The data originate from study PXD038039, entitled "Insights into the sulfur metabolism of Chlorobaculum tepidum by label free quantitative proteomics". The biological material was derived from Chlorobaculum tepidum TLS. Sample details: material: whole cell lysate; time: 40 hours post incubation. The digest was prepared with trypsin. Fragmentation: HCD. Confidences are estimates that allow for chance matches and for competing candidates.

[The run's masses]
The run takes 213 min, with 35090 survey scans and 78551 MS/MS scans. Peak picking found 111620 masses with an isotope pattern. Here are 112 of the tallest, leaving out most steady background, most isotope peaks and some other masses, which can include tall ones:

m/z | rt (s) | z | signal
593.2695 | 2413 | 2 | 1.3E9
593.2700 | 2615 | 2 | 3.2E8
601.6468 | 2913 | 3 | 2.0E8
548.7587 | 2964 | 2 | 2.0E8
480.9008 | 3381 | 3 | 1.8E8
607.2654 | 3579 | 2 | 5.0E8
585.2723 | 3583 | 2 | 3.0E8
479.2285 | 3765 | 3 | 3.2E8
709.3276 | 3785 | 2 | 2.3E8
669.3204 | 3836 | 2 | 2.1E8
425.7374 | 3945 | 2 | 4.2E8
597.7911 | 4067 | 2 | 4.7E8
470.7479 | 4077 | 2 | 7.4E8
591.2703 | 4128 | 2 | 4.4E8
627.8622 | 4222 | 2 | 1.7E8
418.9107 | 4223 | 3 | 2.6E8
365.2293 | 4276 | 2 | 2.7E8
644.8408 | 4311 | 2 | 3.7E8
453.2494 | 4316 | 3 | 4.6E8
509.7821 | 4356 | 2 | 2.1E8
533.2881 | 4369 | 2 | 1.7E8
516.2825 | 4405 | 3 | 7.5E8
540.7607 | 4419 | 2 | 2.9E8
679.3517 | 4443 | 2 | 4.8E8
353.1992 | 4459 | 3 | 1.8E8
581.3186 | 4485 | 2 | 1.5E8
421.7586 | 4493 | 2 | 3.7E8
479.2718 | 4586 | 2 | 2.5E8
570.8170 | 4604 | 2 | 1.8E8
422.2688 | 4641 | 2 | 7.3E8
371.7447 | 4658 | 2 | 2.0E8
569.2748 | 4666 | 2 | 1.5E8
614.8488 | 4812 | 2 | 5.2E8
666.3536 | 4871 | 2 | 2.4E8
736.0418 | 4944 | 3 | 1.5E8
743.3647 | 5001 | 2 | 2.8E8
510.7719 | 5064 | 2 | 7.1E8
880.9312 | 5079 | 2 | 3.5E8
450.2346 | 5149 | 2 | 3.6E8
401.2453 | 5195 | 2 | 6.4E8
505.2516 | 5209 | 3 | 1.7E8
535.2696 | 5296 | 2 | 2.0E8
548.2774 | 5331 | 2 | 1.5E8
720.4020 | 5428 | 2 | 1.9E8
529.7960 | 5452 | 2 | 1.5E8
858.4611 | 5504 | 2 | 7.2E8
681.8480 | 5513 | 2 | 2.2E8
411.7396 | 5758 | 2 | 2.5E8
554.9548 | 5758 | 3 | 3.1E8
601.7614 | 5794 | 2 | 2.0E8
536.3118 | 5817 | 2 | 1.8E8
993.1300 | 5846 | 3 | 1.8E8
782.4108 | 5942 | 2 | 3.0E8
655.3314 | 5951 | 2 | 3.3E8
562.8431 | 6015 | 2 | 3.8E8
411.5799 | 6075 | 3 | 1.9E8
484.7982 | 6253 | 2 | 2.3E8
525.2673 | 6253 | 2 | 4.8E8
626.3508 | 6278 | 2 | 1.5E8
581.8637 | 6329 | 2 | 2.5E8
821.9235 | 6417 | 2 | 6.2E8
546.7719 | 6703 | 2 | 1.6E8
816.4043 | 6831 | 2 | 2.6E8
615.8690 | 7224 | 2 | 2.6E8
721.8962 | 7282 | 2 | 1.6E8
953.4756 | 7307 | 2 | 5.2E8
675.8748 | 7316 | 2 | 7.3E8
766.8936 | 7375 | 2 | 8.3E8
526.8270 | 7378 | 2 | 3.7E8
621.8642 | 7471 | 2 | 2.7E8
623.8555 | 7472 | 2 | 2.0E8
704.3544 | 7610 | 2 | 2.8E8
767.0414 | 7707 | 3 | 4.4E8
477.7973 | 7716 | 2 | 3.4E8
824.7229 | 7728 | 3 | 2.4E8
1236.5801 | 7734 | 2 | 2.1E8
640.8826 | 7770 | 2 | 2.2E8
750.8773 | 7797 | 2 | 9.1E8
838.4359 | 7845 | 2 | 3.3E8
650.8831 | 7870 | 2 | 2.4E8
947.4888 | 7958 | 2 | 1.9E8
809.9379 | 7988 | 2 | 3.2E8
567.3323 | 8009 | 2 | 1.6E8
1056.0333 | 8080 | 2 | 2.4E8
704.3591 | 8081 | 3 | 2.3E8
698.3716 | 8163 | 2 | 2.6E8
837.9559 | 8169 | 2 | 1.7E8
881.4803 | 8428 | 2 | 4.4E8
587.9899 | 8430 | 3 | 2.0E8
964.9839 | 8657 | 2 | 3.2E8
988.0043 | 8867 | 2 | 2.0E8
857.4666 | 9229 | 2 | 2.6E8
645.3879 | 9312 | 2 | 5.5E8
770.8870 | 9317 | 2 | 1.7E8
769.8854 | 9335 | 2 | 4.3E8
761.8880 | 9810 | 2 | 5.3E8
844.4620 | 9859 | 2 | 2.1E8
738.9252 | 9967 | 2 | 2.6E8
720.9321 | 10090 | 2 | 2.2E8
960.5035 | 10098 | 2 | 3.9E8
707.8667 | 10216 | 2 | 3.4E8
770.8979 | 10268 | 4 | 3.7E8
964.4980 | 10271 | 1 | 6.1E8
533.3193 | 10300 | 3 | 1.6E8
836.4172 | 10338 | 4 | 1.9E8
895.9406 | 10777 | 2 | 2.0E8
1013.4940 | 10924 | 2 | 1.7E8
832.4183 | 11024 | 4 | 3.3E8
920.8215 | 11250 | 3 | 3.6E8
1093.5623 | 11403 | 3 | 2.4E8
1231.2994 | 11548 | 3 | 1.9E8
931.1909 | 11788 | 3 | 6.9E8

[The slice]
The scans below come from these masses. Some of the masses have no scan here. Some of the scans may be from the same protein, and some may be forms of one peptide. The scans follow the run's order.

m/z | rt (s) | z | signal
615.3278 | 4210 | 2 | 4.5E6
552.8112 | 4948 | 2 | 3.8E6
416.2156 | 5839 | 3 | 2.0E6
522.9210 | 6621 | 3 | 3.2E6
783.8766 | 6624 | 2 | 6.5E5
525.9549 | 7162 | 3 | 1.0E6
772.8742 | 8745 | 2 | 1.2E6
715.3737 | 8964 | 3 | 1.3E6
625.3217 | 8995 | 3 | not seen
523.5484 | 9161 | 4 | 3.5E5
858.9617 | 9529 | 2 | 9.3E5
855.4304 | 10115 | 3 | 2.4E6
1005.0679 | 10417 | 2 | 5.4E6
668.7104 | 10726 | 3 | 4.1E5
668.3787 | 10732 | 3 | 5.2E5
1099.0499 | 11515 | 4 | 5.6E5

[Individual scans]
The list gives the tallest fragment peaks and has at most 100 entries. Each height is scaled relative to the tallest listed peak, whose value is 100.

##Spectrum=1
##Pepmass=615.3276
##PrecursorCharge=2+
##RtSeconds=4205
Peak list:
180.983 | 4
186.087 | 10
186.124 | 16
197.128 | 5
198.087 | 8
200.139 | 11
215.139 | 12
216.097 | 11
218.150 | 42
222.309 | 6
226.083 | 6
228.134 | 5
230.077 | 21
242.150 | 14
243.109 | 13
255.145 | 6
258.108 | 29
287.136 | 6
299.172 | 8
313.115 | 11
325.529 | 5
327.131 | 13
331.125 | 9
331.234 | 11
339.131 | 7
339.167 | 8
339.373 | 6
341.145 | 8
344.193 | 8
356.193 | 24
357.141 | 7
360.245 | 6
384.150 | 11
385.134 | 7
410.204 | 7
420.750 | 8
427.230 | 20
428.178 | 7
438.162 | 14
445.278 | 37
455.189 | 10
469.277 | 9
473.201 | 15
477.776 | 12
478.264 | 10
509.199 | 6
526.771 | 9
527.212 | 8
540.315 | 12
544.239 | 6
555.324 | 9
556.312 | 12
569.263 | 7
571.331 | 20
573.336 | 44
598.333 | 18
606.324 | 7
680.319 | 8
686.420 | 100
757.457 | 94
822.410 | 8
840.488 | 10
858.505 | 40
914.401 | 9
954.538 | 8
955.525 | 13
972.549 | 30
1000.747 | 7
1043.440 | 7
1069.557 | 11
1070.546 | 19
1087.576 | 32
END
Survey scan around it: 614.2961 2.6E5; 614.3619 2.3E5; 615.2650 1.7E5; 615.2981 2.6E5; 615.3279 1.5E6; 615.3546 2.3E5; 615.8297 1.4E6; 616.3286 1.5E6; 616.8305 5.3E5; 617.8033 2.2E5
Assignment: AADNTALQNIAK
Est. probability: 0.99
Annotated peaks: {"internal NT-H2O": 198.087, "y2-H2O": 200.139, "internal NT": 216.097, "y2": 218.150, "internal NI": 228.134, "internal DN": 230.077, "internal LQ": 242.150, "internal QN": 243.109, "b3": 258.108, "internal NTA": 287.136, "internal NIA": 299.172, "internal DNT-H2O": 313.115, "internal DNT": 331.125, "y3": 331.234, "internal LQN": 356.193, "y8-H2O++": 420.750, "internal ALQN": 427.230, "y4": 445.278, "b5-H2O": 455.189, "internal LQNI": 469.277, "b5": 473.201, "y9-H2O++": 477.776, "y9-NH3++": 478.264, "b6-NH3": 527.212, "b6": 544.239, "y5-NH3": 556.312, "y5": 573.336, "precursor-H2O++": 606.324, "y6": 686.420, "y7": 757.457, "y8-H2O": 840.488, "y8": 858.505, "y9-H2O": 954.538, "y9-NH3": 955.525, "y9": 972.549, "y10-H2O": 1069.557, "y10-NH3": 1070.546, "y10": 1087.576}

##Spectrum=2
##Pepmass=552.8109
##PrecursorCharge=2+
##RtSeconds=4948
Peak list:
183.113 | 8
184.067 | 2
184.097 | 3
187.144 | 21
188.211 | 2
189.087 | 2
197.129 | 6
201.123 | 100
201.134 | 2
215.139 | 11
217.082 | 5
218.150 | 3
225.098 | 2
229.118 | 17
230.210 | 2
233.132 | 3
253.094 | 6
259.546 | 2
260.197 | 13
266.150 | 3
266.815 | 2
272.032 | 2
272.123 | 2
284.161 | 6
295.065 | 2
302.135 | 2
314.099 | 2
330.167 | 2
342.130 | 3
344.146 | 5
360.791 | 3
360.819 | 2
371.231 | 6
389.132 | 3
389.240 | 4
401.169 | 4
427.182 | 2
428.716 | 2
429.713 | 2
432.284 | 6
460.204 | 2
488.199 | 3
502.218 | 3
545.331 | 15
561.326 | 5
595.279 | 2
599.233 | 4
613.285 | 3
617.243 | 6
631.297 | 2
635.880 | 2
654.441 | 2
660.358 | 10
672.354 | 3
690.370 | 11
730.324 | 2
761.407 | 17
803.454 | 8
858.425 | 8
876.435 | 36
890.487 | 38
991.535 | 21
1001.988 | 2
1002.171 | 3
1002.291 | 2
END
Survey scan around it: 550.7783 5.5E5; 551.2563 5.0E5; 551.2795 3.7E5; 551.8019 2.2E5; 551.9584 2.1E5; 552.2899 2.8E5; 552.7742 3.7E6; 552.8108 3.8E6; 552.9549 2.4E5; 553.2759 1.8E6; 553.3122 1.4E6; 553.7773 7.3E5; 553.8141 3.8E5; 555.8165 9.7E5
Assignment: ITSLEETALK
Est. probability: 0.99
Annotated peaks: {"a2": 187.144, "b2-H2O": 197.129, "b2": 215.139, "y2": 260.197, "b3-H2O": 284.161, "internal ETA": 302.135, "internal SLE": 330.167, "y4": 432.284, "y5": 561.326, "y6-H2O": 672.354, "y6": 690.370, "y7": 803.454, "y8": 890.487, "y9": 991.535}
Likely also present: DLDTDGVEIK (2+, m/z 552.77): b2 229.118, b3 344.146, y3 389.240, y5 545.331, b6 617.243, y6 660.358, y7 761.407, y8 876.435

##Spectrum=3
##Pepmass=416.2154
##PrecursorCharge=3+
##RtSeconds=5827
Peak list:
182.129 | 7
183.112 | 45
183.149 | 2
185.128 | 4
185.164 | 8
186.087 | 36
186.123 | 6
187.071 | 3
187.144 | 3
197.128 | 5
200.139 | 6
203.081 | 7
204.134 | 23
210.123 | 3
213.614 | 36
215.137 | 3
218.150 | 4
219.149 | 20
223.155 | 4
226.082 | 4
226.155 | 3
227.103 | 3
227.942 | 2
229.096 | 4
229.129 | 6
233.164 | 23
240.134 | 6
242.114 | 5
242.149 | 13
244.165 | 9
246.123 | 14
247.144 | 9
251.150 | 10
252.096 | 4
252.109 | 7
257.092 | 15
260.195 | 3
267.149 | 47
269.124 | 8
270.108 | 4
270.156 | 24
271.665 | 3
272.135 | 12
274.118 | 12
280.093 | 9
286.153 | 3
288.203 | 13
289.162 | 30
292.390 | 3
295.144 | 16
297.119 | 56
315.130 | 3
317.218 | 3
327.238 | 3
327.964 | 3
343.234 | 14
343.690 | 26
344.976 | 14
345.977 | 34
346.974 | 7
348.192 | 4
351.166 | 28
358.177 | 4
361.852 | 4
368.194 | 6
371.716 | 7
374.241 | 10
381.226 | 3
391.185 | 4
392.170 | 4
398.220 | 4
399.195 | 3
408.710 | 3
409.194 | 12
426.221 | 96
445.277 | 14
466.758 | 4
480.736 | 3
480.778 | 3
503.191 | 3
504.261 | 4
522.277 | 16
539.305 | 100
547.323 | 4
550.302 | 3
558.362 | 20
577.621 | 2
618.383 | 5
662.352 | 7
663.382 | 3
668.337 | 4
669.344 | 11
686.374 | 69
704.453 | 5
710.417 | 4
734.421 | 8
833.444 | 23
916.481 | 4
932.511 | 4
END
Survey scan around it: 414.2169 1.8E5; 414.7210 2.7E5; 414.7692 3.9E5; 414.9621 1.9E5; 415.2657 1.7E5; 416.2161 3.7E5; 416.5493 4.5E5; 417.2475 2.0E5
Assignment: EGQVFFLHNR
Est. probability: 0.99
Annotated peaks: {"internal GQ": 186.087, "b2": 187.071, "y3++": 213.614, "internal VF-CO": 219.149, "internal LH-CO": 223.155, "internal VF": 247.144, "internal LH": 251.150, "internal HN": 252.109, "internal FF-CO": 267.149, "y4++": 270.156, "y2-NH3": 272.135, "y2": 289.162, "internal FF": 295.144, "b3-H2O": 297.119, "b3": 315.130, "y5++": 343.690, "internal FLH": 398.220, "y6-NH3++": 408.710, "y3-NH3": 409.194, "y3": 426.221, "y7++": 466.758, "y4-NH3": 522.277, "y4": 539.305, "y5-NH3": 669.344, "y5": 686.374, "y6": 833.444, "y7": 932.511}

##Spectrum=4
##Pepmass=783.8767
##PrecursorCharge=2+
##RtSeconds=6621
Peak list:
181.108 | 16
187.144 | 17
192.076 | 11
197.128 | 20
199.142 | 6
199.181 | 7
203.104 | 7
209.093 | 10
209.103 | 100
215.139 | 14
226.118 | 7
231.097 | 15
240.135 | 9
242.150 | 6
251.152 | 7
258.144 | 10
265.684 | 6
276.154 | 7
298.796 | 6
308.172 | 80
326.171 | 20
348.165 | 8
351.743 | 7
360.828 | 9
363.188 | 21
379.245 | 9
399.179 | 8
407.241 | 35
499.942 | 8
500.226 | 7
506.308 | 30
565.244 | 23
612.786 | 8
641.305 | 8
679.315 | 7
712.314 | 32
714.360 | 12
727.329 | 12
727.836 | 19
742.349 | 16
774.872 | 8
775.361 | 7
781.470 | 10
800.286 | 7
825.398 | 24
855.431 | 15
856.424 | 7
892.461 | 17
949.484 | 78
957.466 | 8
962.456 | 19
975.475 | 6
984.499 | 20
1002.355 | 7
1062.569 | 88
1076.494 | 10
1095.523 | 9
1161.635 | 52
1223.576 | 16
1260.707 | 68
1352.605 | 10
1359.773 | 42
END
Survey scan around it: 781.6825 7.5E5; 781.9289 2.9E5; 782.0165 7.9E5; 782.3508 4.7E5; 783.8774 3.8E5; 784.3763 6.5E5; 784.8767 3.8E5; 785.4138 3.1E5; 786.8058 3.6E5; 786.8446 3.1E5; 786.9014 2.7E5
Assignment: LTEFNHLFSDSEK
Est. probability: 0.99
Annotated peaks: {"a2": 187.144, "b2-H2O": 197.128, "b2": 215.139, "y2-H2O": 258.144, "y2": 276.154, "b3-H2O": 326.171, "y3": 363.188, "internal FNH": 399.179, "y5": 565.244, "y6": 712.314, "a6": 714.360, "y12++": 727.329, "y12++ 13C": 727.836, "b6": 742.349, "precursor-H2O++": 774.872, "precursor-NH3++": 775.361, "y7": 825.398, "b7": 855.431, "y8": 962.456, "b8-H2O": 984.499, "y9": 1076.494, "y10": 1223.576, "y11": 1352.605}
Likely also present: AHVVVIGGGFGGATVAR (2+, m/z 784.44): b2 209.103, b3 308.172, b4 407.241, b5 506.308, y10 892.461, y11 949.484, y12 1062.569, y13 1161.635, y14 1260.707, y15 1359.773

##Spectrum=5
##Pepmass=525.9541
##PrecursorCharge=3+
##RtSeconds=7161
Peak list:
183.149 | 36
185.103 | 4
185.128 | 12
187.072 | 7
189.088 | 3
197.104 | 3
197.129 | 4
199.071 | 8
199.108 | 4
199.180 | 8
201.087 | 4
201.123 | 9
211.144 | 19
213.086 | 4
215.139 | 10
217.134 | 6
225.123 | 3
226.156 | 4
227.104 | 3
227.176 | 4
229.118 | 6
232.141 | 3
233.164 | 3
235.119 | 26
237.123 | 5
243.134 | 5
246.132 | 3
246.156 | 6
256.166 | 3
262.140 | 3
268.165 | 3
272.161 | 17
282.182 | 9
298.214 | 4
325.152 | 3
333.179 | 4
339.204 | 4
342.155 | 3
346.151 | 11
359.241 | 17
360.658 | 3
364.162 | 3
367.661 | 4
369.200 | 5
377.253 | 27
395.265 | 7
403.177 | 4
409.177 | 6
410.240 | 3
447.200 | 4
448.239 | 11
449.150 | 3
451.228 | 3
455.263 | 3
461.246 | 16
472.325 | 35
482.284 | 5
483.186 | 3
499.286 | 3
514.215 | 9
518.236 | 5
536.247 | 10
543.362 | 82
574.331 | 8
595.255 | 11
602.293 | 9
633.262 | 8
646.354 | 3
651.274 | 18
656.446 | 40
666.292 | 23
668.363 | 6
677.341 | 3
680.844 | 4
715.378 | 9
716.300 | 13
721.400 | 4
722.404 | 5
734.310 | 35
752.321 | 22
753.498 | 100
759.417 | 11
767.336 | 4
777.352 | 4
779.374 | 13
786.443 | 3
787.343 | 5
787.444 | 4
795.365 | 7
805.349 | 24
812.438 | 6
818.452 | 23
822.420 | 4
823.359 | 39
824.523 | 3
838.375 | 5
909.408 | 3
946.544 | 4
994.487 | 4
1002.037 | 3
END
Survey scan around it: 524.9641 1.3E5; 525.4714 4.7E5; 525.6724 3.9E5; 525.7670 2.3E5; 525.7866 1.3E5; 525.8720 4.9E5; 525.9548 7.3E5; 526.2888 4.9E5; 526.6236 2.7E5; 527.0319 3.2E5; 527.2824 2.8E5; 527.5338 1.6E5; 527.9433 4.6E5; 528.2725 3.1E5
Assignment: HPETADTAPLALIAR
Est. probability: 0.99
Annotated peaks: {"internal PL-CO": 183.149, "internal LA": 185.128, "internal AD": 187.072, "internal PE-CO": 199.108, "internal LI-CO": 199.180, "internal PL": 211.144, "internal PE": 227.104, "internal LI": 227.176, "b2": 235.119, "y2": 246.156, "internal APL": 282.182, "internal LAL": 298.214, "b3-H2O": 346.151, "y3": 359.241, "b3": 364.162, "b7-H2O++": 367.661, "y7++": 377.253, "internal PLAL": 395.265, "b8-H2O++": 403.177, "b4-H2O": 447.200, "y4": 472.325, "internal PETAD": 514.215, "b5-H2O": 518.236, "b5": 536.247, "y5": 543.362, "b6-H2O": 633.262, "b6": 651.274, "y6": 656.446, "b7-H2O": 734.310, "b7": 752.321, "y7": 753.498, "a8": 795.365, "b8-H2O": 805.349, "b8": 823.359}

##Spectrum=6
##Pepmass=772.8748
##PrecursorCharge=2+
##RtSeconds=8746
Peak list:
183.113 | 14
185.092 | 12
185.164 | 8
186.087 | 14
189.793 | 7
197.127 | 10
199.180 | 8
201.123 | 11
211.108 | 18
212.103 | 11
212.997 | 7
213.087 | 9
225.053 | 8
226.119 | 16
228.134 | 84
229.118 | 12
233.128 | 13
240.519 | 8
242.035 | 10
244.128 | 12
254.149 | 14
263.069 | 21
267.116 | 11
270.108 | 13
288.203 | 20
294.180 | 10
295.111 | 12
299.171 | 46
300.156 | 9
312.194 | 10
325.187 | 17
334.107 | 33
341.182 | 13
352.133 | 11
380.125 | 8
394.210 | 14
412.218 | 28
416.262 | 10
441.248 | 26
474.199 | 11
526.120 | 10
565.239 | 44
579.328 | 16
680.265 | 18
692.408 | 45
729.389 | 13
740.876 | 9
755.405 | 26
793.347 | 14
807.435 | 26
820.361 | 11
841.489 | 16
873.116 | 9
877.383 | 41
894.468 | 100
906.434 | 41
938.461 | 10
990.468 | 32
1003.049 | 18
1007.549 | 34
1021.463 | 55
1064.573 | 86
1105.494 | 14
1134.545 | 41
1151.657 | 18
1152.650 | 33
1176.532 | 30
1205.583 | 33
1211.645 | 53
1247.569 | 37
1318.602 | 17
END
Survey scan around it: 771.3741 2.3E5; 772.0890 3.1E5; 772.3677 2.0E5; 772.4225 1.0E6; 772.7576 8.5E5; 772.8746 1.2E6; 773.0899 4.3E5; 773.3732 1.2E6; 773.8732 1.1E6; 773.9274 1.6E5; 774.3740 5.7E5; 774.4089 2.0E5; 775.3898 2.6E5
Assignment: ADM[+15.9949]FGLSDLYQLR
Est. probability: 0.99
Annotated peaks: {"b3-CH4SO": 270.108, "y2": 288.203, "b3": 334.107, "internal M[+15.9949]FG": 352.133, "y3": 416.262, "b5-CH4SO": 474.199, "y4": 579.328, "y5": 692.408, "precursor-CH4SO++": 740.876, "y6": 807.435, "y7": 894.468, "y8": 1007.549, "y9": 1064.573, "y10": 1211.645}

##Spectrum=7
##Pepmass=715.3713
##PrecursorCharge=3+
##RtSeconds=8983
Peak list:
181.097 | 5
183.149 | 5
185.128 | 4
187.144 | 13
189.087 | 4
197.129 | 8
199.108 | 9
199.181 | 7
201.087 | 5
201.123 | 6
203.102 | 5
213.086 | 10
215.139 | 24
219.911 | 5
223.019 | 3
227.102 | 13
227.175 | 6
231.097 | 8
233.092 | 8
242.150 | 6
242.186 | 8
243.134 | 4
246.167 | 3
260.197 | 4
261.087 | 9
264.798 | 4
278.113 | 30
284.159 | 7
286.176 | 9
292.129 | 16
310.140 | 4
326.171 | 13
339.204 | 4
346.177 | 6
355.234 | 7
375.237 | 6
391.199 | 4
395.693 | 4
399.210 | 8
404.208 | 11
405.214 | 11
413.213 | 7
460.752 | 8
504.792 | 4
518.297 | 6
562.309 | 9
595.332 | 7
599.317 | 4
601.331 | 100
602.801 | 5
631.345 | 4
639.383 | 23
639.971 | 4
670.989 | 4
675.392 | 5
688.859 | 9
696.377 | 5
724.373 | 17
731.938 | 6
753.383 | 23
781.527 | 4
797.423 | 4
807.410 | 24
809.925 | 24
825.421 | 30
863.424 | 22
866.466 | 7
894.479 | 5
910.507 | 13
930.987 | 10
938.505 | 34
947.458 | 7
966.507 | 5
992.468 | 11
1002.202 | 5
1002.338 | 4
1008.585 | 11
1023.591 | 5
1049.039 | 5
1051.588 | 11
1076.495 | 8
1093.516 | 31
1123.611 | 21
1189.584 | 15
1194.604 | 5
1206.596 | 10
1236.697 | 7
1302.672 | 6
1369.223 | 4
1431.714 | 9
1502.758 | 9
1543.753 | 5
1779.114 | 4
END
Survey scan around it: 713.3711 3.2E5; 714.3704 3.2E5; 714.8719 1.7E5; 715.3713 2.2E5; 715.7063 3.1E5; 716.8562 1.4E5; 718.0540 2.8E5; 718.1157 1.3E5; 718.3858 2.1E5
Assignment: NRQPVETIITEFDPETVR
Est. probability: 0.99
Annotated peaks: {"internal PVE": 326.171, "y3": 375.237, "b3": 399.210, "b7-H2O++": 404.208, "b7++": 413.213, "b8-H2O++": 460.752, "b5": 595.332, "y5": 601.331, "a6": 696.377, "b6": 724.373, "a7": 797.423, "b7-H2O": 807.410, "b7": 825.421, "y7": 863.424, "a8": 910.507, "b8": 938.505, "y8": 992.468, "a9": 1023.591, "b9": 1051.588, "y9-NH3": 1076.495, "y9": 1093.516, "y10-NH3": 1189.584, "y10": 1206.596}

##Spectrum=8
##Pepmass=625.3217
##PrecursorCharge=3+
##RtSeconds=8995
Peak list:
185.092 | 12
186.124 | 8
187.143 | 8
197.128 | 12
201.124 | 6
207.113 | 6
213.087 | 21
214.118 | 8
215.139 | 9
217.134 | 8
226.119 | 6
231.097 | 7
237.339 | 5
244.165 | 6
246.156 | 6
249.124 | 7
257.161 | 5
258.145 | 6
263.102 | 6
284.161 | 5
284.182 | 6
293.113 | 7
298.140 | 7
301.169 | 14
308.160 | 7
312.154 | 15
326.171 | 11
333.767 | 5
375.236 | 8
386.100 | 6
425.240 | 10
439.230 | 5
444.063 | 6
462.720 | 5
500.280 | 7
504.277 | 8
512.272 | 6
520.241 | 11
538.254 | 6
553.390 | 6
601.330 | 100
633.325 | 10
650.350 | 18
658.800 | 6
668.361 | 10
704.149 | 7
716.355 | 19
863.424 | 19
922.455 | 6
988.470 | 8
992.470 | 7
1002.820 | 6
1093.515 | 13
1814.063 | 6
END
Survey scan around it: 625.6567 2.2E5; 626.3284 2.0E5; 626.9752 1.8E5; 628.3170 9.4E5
Relative to scan 7, this peptide measures about 270.15 Da lighter. The peaks in common include scan 7's y3, y5, y7, y8 and y9. Moved by the same mass: that scan's b8 to 668.361 (b6 here).
Assignment: QPVETIITEFDPETVR
Est. probability: 0.99
Annotated peaks: {"internal DP-CO": 185.092, "internal TI-CO": 187.143, "internal PV": 197.128, "internal TV": 201.124, "internal DP": 213.087, "internal TI": 215.139, "b2": 226.119, "internal ET": 231.097, "y2-NH3": 257.161, "internal FD": 263.102, "y5++": 301.169, "b3-NH3": 308.160, "internal PVE": 326.171, "y3": 375.236, "y4": 504.277, "b5-NH3": 538.254, "y5": 601.330, "b6-H2O": 650.350, "b6": 668.361, "y6": 716.355, "y7": 863.424, "y8": 992.470, "y9": 1093.515}

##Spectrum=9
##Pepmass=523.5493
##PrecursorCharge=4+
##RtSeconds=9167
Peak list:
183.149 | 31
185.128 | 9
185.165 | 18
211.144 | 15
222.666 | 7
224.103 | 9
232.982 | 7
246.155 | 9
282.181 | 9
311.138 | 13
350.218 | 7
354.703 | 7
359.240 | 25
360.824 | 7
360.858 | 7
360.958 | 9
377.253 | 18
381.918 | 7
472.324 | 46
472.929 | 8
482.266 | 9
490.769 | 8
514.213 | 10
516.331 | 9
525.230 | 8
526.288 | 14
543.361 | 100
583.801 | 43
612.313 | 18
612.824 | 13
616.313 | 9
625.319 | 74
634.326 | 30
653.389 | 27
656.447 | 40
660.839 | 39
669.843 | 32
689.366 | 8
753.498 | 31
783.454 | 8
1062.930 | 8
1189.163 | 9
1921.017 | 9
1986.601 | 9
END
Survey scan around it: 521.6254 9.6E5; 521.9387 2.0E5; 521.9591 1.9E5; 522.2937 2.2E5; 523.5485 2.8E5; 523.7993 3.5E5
Against scan 5, this peptide measures about 515.33 Da heavier. Shared peaks include that scan's y2, y3, y4, y5, y6, y7 and y7++.
Assignment: LVFRHPETADTAPLALIAR
Est. probability: 0.99
Annotated peaks: {"internal PL-CO": 183.149, "internal LA": 185.128, "a2": 185.165, "internal PL": 211.144, "y2": 246.155, "internal APL": 282.181, "y3": 359.240, "y7++": 377.253, "y4": 472.324, "b8++": 490.769, "internal PETAD": 514.213, "b4": 516.331, "b9++": 526.288, "y5": 543.361, "b10++": 583.801, "b11-H2O++": 625.319, "b11++": 634.326, "b5": 653.389, "y6": 656.447, "b12-H2O++": 660.839, "b12++": 669.843, "y7": 753.498}

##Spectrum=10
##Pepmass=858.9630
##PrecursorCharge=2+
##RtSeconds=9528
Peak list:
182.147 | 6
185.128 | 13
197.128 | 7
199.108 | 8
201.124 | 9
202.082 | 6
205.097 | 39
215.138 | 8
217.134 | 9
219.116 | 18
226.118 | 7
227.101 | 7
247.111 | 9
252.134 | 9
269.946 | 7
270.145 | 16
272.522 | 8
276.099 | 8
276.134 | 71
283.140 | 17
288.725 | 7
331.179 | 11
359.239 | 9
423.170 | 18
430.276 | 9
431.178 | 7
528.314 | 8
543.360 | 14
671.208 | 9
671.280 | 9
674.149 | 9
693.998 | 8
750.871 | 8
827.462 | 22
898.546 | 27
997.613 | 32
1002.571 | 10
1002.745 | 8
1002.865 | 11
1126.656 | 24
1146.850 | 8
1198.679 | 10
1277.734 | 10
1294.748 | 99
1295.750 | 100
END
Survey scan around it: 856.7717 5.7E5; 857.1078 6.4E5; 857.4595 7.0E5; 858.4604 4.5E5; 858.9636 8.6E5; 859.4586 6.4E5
Assignment: FGAM[+15.9949]PAEVQNLLALAR
Est. probability: 0.99
Annotated peaks: {"internal LA": 185.128, "b2": 205.097, "internal GAM[+15.9949]": 276.099, "b3": 276.134, "y3": 359.239, "b4": 423.170, "y4": 430.276, "y5": 543.360, "y8": 898.546, "y9": 997.613, "y10": 1126.656, "y12": 1294.748, "y12 13C": 1295.750}

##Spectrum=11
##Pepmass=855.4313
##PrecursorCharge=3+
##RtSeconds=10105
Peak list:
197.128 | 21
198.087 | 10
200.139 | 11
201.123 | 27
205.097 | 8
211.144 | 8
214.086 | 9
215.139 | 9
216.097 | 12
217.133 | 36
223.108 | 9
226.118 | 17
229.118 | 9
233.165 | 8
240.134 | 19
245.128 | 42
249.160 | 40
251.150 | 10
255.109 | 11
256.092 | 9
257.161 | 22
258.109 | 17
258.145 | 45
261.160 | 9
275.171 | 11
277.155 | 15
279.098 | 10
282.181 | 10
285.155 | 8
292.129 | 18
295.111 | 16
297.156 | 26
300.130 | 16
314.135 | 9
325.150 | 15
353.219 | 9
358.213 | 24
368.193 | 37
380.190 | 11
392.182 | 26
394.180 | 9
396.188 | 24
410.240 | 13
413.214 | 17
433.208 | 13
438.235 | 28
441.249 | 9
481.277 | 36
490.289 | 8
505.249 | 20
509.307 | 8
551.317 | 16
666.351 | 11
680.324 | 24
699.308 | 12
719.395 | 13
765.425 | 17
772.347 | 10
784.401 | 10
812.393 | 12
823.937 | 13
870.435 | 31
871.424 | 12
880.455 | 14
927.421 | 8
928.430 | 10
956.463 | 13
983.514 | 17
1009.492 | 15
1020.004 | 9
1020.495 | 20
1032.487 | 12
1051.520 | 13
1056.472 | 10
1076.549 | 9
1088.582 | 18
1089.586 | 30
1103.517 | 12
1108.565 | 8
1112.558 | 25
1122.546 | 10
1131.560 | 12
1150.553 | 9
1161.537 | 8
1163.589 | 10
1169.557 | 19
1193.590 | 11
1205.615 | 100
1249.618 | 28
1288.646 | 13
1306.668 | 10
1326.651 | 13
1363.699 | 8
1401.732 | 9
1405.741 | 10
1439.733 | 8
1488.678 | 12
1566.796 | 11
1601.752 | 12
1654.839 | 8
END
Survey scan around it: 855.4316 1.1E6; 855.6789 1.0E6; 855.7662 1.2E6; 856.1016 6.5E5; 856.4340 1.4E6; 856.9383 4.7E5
Assignment: GAGNLLGAEQSGFIHEIGFDLYQK
Est. probability: 0.99
Annotated peaks: {"y2-H2O": 257.161, "y2-NH3": 258.145, "y2": 275.171, "b4": 300.130, "b5-NH3": 396.188, "b5": 413.214, "y3": 438.235, "y4": 551.317, "y5": 666.351, "y7": 870.435, "y8": 983.514, "y18++": 1020.004, "y19++": 1076.549, "y9": 1112.558, "y10": 1249.618, "y13": 1566.796}

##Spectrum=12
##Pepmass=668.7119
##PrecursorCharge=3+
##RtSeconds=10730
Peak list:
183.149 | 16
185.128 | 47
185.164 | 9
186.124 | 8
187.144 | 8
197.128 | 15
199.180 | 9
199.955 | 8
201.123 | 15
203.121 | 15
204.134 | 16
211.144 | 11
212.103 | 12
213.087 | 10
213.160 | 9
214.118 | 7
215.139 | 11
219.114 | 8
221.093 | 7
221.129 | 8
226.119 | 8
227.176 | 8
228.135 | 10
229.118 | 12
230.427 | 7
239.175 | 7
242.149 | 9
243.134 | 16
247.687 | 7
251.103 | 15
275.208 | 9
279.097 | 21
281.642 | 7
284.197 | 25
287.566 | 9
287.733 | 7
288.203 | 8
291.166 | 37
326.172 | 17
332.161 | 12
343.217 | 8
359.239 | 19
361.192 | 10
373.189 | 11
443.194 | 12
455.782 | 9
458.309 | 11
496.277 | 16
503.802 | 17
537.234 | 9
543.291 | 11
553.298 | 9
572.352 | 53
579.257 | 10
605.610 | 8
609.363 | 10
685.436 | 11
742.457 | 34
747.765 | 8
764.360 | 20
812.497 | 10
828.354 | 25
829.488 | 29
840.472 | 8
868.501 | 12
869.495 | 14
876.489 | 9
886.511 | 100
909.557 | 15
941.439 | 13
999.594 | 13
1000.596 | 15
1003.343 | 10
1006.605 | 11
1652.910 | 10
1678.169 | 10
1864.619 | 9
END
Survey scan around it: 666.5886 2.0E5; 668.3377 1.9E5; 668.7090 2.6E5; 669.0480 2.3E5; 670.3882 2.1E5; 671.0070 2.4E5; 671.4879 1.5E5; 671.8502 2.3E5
Assignment: IAVIETFTELGSGINVALR picked at isotope +1
Est. probability: 0.99
Annotated peaks: {"b2": 185.128, "b3": 284.197, "y2": 288.203, "y3": 359.239, "y4": 458.309, "y5": 572.352, "b6-H2O": 609.363, "y6": 685.436, "y7": 742.457, "y8": 829.488, "y9-H2O": 868.501, "y9": 886.511, "y10": 999.594, "y10 13C": 1000.596}

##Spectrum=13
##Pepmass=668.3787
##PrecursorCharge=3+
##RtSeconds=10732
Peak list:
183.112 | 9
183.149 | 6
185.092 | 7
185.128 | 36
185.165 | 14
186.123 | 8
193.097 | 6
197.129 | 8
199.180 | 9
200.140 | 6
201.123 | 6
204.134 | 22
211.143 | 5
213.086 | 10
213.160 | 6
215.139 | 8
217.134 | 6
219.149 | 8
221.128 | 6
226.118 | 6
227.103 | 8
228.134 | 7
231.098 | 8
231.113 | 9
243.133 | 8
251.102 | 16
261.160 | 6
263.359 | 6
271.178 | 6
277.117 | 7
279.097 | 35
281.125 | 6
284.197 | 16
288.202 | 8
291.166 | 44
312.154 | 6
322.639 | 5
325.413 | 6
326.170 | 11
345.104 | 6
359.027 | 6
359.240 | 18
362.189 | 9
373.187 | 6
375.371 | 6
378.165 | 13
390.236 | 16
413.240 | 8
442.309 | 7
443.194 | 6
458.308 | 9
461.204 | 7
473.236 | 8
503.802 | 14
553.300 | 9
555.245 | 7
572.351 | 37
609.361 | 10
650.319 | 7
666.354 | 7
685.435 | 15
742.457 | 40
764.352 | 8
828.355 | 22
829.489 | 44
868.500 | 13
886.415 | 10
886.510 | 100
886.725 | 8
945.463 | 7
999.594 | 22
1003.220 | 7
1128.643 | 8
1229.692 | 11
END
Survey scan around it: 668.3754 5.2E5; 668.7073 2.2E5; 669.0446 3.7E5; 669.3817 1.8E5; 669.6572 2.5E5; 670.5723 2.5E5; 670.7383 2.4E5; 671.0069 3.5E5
Assignment: IAVIETFTELGSGINVALR
Est. probability: 0.99
Annotated peaks: {"b2": 185.128, "internal VI-CO": 185.165, "internal IN-CO": 200.140, "internal ET-H2O": 213.086, "internal VI": 213.160, "internal IE-CO": 215.139, "internal IN": 228.134, "internal ET": 231.098, "internal IE": 243.133, "y2-NH3": 271.178, "b3": 284.197, "y2": 288.202, "y3": 359.240, "internal ETF": 378.165, "internal AVIE": 413.240, "y4": 458.308, "y5": 572.351, "b6-H2O": 609.361, "y6": 685.435, "y7": 742.457, "y8": 829.489, "y9-H2O": 868.500, "y9": 886.510, "y10": 999.594, "y11": 1128.643, "y12": 1229.692}

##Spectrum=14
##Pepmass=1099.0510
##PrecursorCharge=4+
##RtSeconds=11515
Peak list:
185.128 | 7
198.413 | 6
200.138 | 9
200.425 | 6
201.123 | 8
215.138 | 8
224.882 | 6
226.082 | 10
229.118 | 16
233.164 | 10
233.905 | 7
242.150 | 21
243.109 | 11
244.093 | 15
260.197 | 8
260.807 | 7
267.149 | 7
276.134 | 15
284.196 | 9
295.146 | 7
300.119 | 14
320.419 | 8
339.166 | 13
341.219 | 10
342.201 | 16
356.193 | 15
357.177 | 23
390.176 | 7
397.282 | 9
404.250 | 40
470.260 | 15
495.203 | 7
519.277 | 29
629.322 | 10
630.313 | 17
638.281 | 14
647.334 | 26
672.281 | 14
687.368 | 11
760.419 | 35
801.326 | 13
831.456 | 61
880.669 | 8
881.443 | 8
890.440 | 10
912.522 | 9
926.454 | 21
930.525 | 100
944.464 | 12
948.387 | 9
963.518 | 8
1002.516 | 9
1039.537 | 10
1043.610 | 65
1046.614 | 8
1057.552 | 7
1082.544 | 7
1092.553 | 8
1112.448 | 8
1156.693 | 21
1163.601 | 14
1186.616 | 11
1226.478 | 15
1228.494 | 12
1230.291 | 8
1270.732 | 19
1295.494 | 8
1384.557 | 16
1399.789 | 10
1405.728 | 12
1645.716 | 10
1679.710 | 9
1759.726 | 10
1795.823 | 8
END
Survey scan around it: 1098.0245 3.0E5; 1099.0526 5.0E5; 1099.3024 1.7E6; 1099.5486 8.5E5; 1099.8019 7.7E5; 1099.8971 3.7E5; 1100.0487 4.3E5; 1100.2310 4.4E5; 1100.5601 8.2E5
Assignment: IDLQQSSATIFLPSDEDKEFYDSAFFQNLIVALQDGSIK
Est. probability: 0.90
Annotated peaks: {"internal AL": 185.128, "a2": 201.123, "internal TI": 215.138, "b2": 229.118, "internal LQ": 242.150, "internal QN": 243.109, "y2": 260.197, "internal FF-CO": 267.149, "internal FQ": 276.134, "internal IVA": 284.196, "internal FF": 295.146, "internal PSD": 300.119, "internal NLI": 341.219, "b3": 342.201, "internal QNL": 356.193, "internal FQN": 390.176, "internal LIVA": 397.282, "y4": 404.250, "b4": 470.260, "y5": 519.277, "y6-H2O": 629.322, "y6-NH3": 630.313, "y6": 647.334, "internal PSDEDK": 672.281, "y7": 760.419, "y8": 831.456, "y9-H2O": 912.522, "y24+++": 926.454, "y9": 930.525, "b9": 944.464, "b10-H2O": 1039.537, "y10": 1043.610, "b10": 1057.552, "y11": 1156.693, "b11-H2O": 1186.616, "y12": 1270.732}
Likely also present: NELTKPVNTPEEAEAVGIELAEVLLSM[+15.9949]GAEK (3+, m/z 1099.90): b2 244.093, b3 357.177, y6 638.281, y9 963.518, y10 1092.553, y11 1163.601, y13 1405.728

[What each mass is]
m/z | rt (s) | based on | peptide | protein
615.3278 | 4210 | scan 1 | AADNTALQNIAK | mfd
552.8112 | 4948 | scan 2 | ITSLEETALK | mfd
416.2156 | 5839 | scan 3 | EGQVFFLHNR | mfd
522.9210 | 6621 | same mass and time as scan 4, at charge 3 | LTEFNHLFSDSEK | mfd
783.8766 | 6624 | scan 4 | LTEFNHLFSDSEK | mfd
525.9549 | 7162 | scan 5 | HPETADTAPLALIAR | mfd
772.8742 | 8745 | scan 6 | ADM[+15.9949]FGLSDLYQLR | mfd
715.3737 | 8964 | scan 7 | NRQPVETIITEFDPETVR | mfd
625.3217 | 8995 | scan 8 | QPVETIITEFDPETVR | mfd
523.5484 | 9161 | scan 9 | LVFRHPETADTAPLALIAR | mfd
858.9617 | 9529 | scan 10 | FGAM[+15.9949]PAEVQNLLALAR | mfd
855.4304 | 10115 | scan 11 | GAGNLLGAEQSGFIHEIGFDLYQK | mfd
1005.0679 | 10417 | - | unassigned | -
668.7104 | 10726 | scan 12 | IAVIETFTELGSGINVALR picked at isotope +1 | mfd
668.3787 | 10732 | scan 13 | IAVIETFTELGSGINVALR | mfd
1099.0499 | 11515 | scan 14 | IDLQQSSATIFLPSDEDKEFYDSAFFQNLIVALQDGSIK | mfd

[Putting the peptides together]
- Scans 1, 2, 3, 4, 5, 6, 7, 8, 9, 10, 11, 12, 13 and 14: 13 peptides of Transcription-repair-coupling factor (mfd, Q8KEN4). These scans cover residues 729-746, 756-775, 835-847, 877-895, 901-924, 935-947, 987-998, 1004-1019, 1032-1070 and 1084-1102 of its 1113 residues.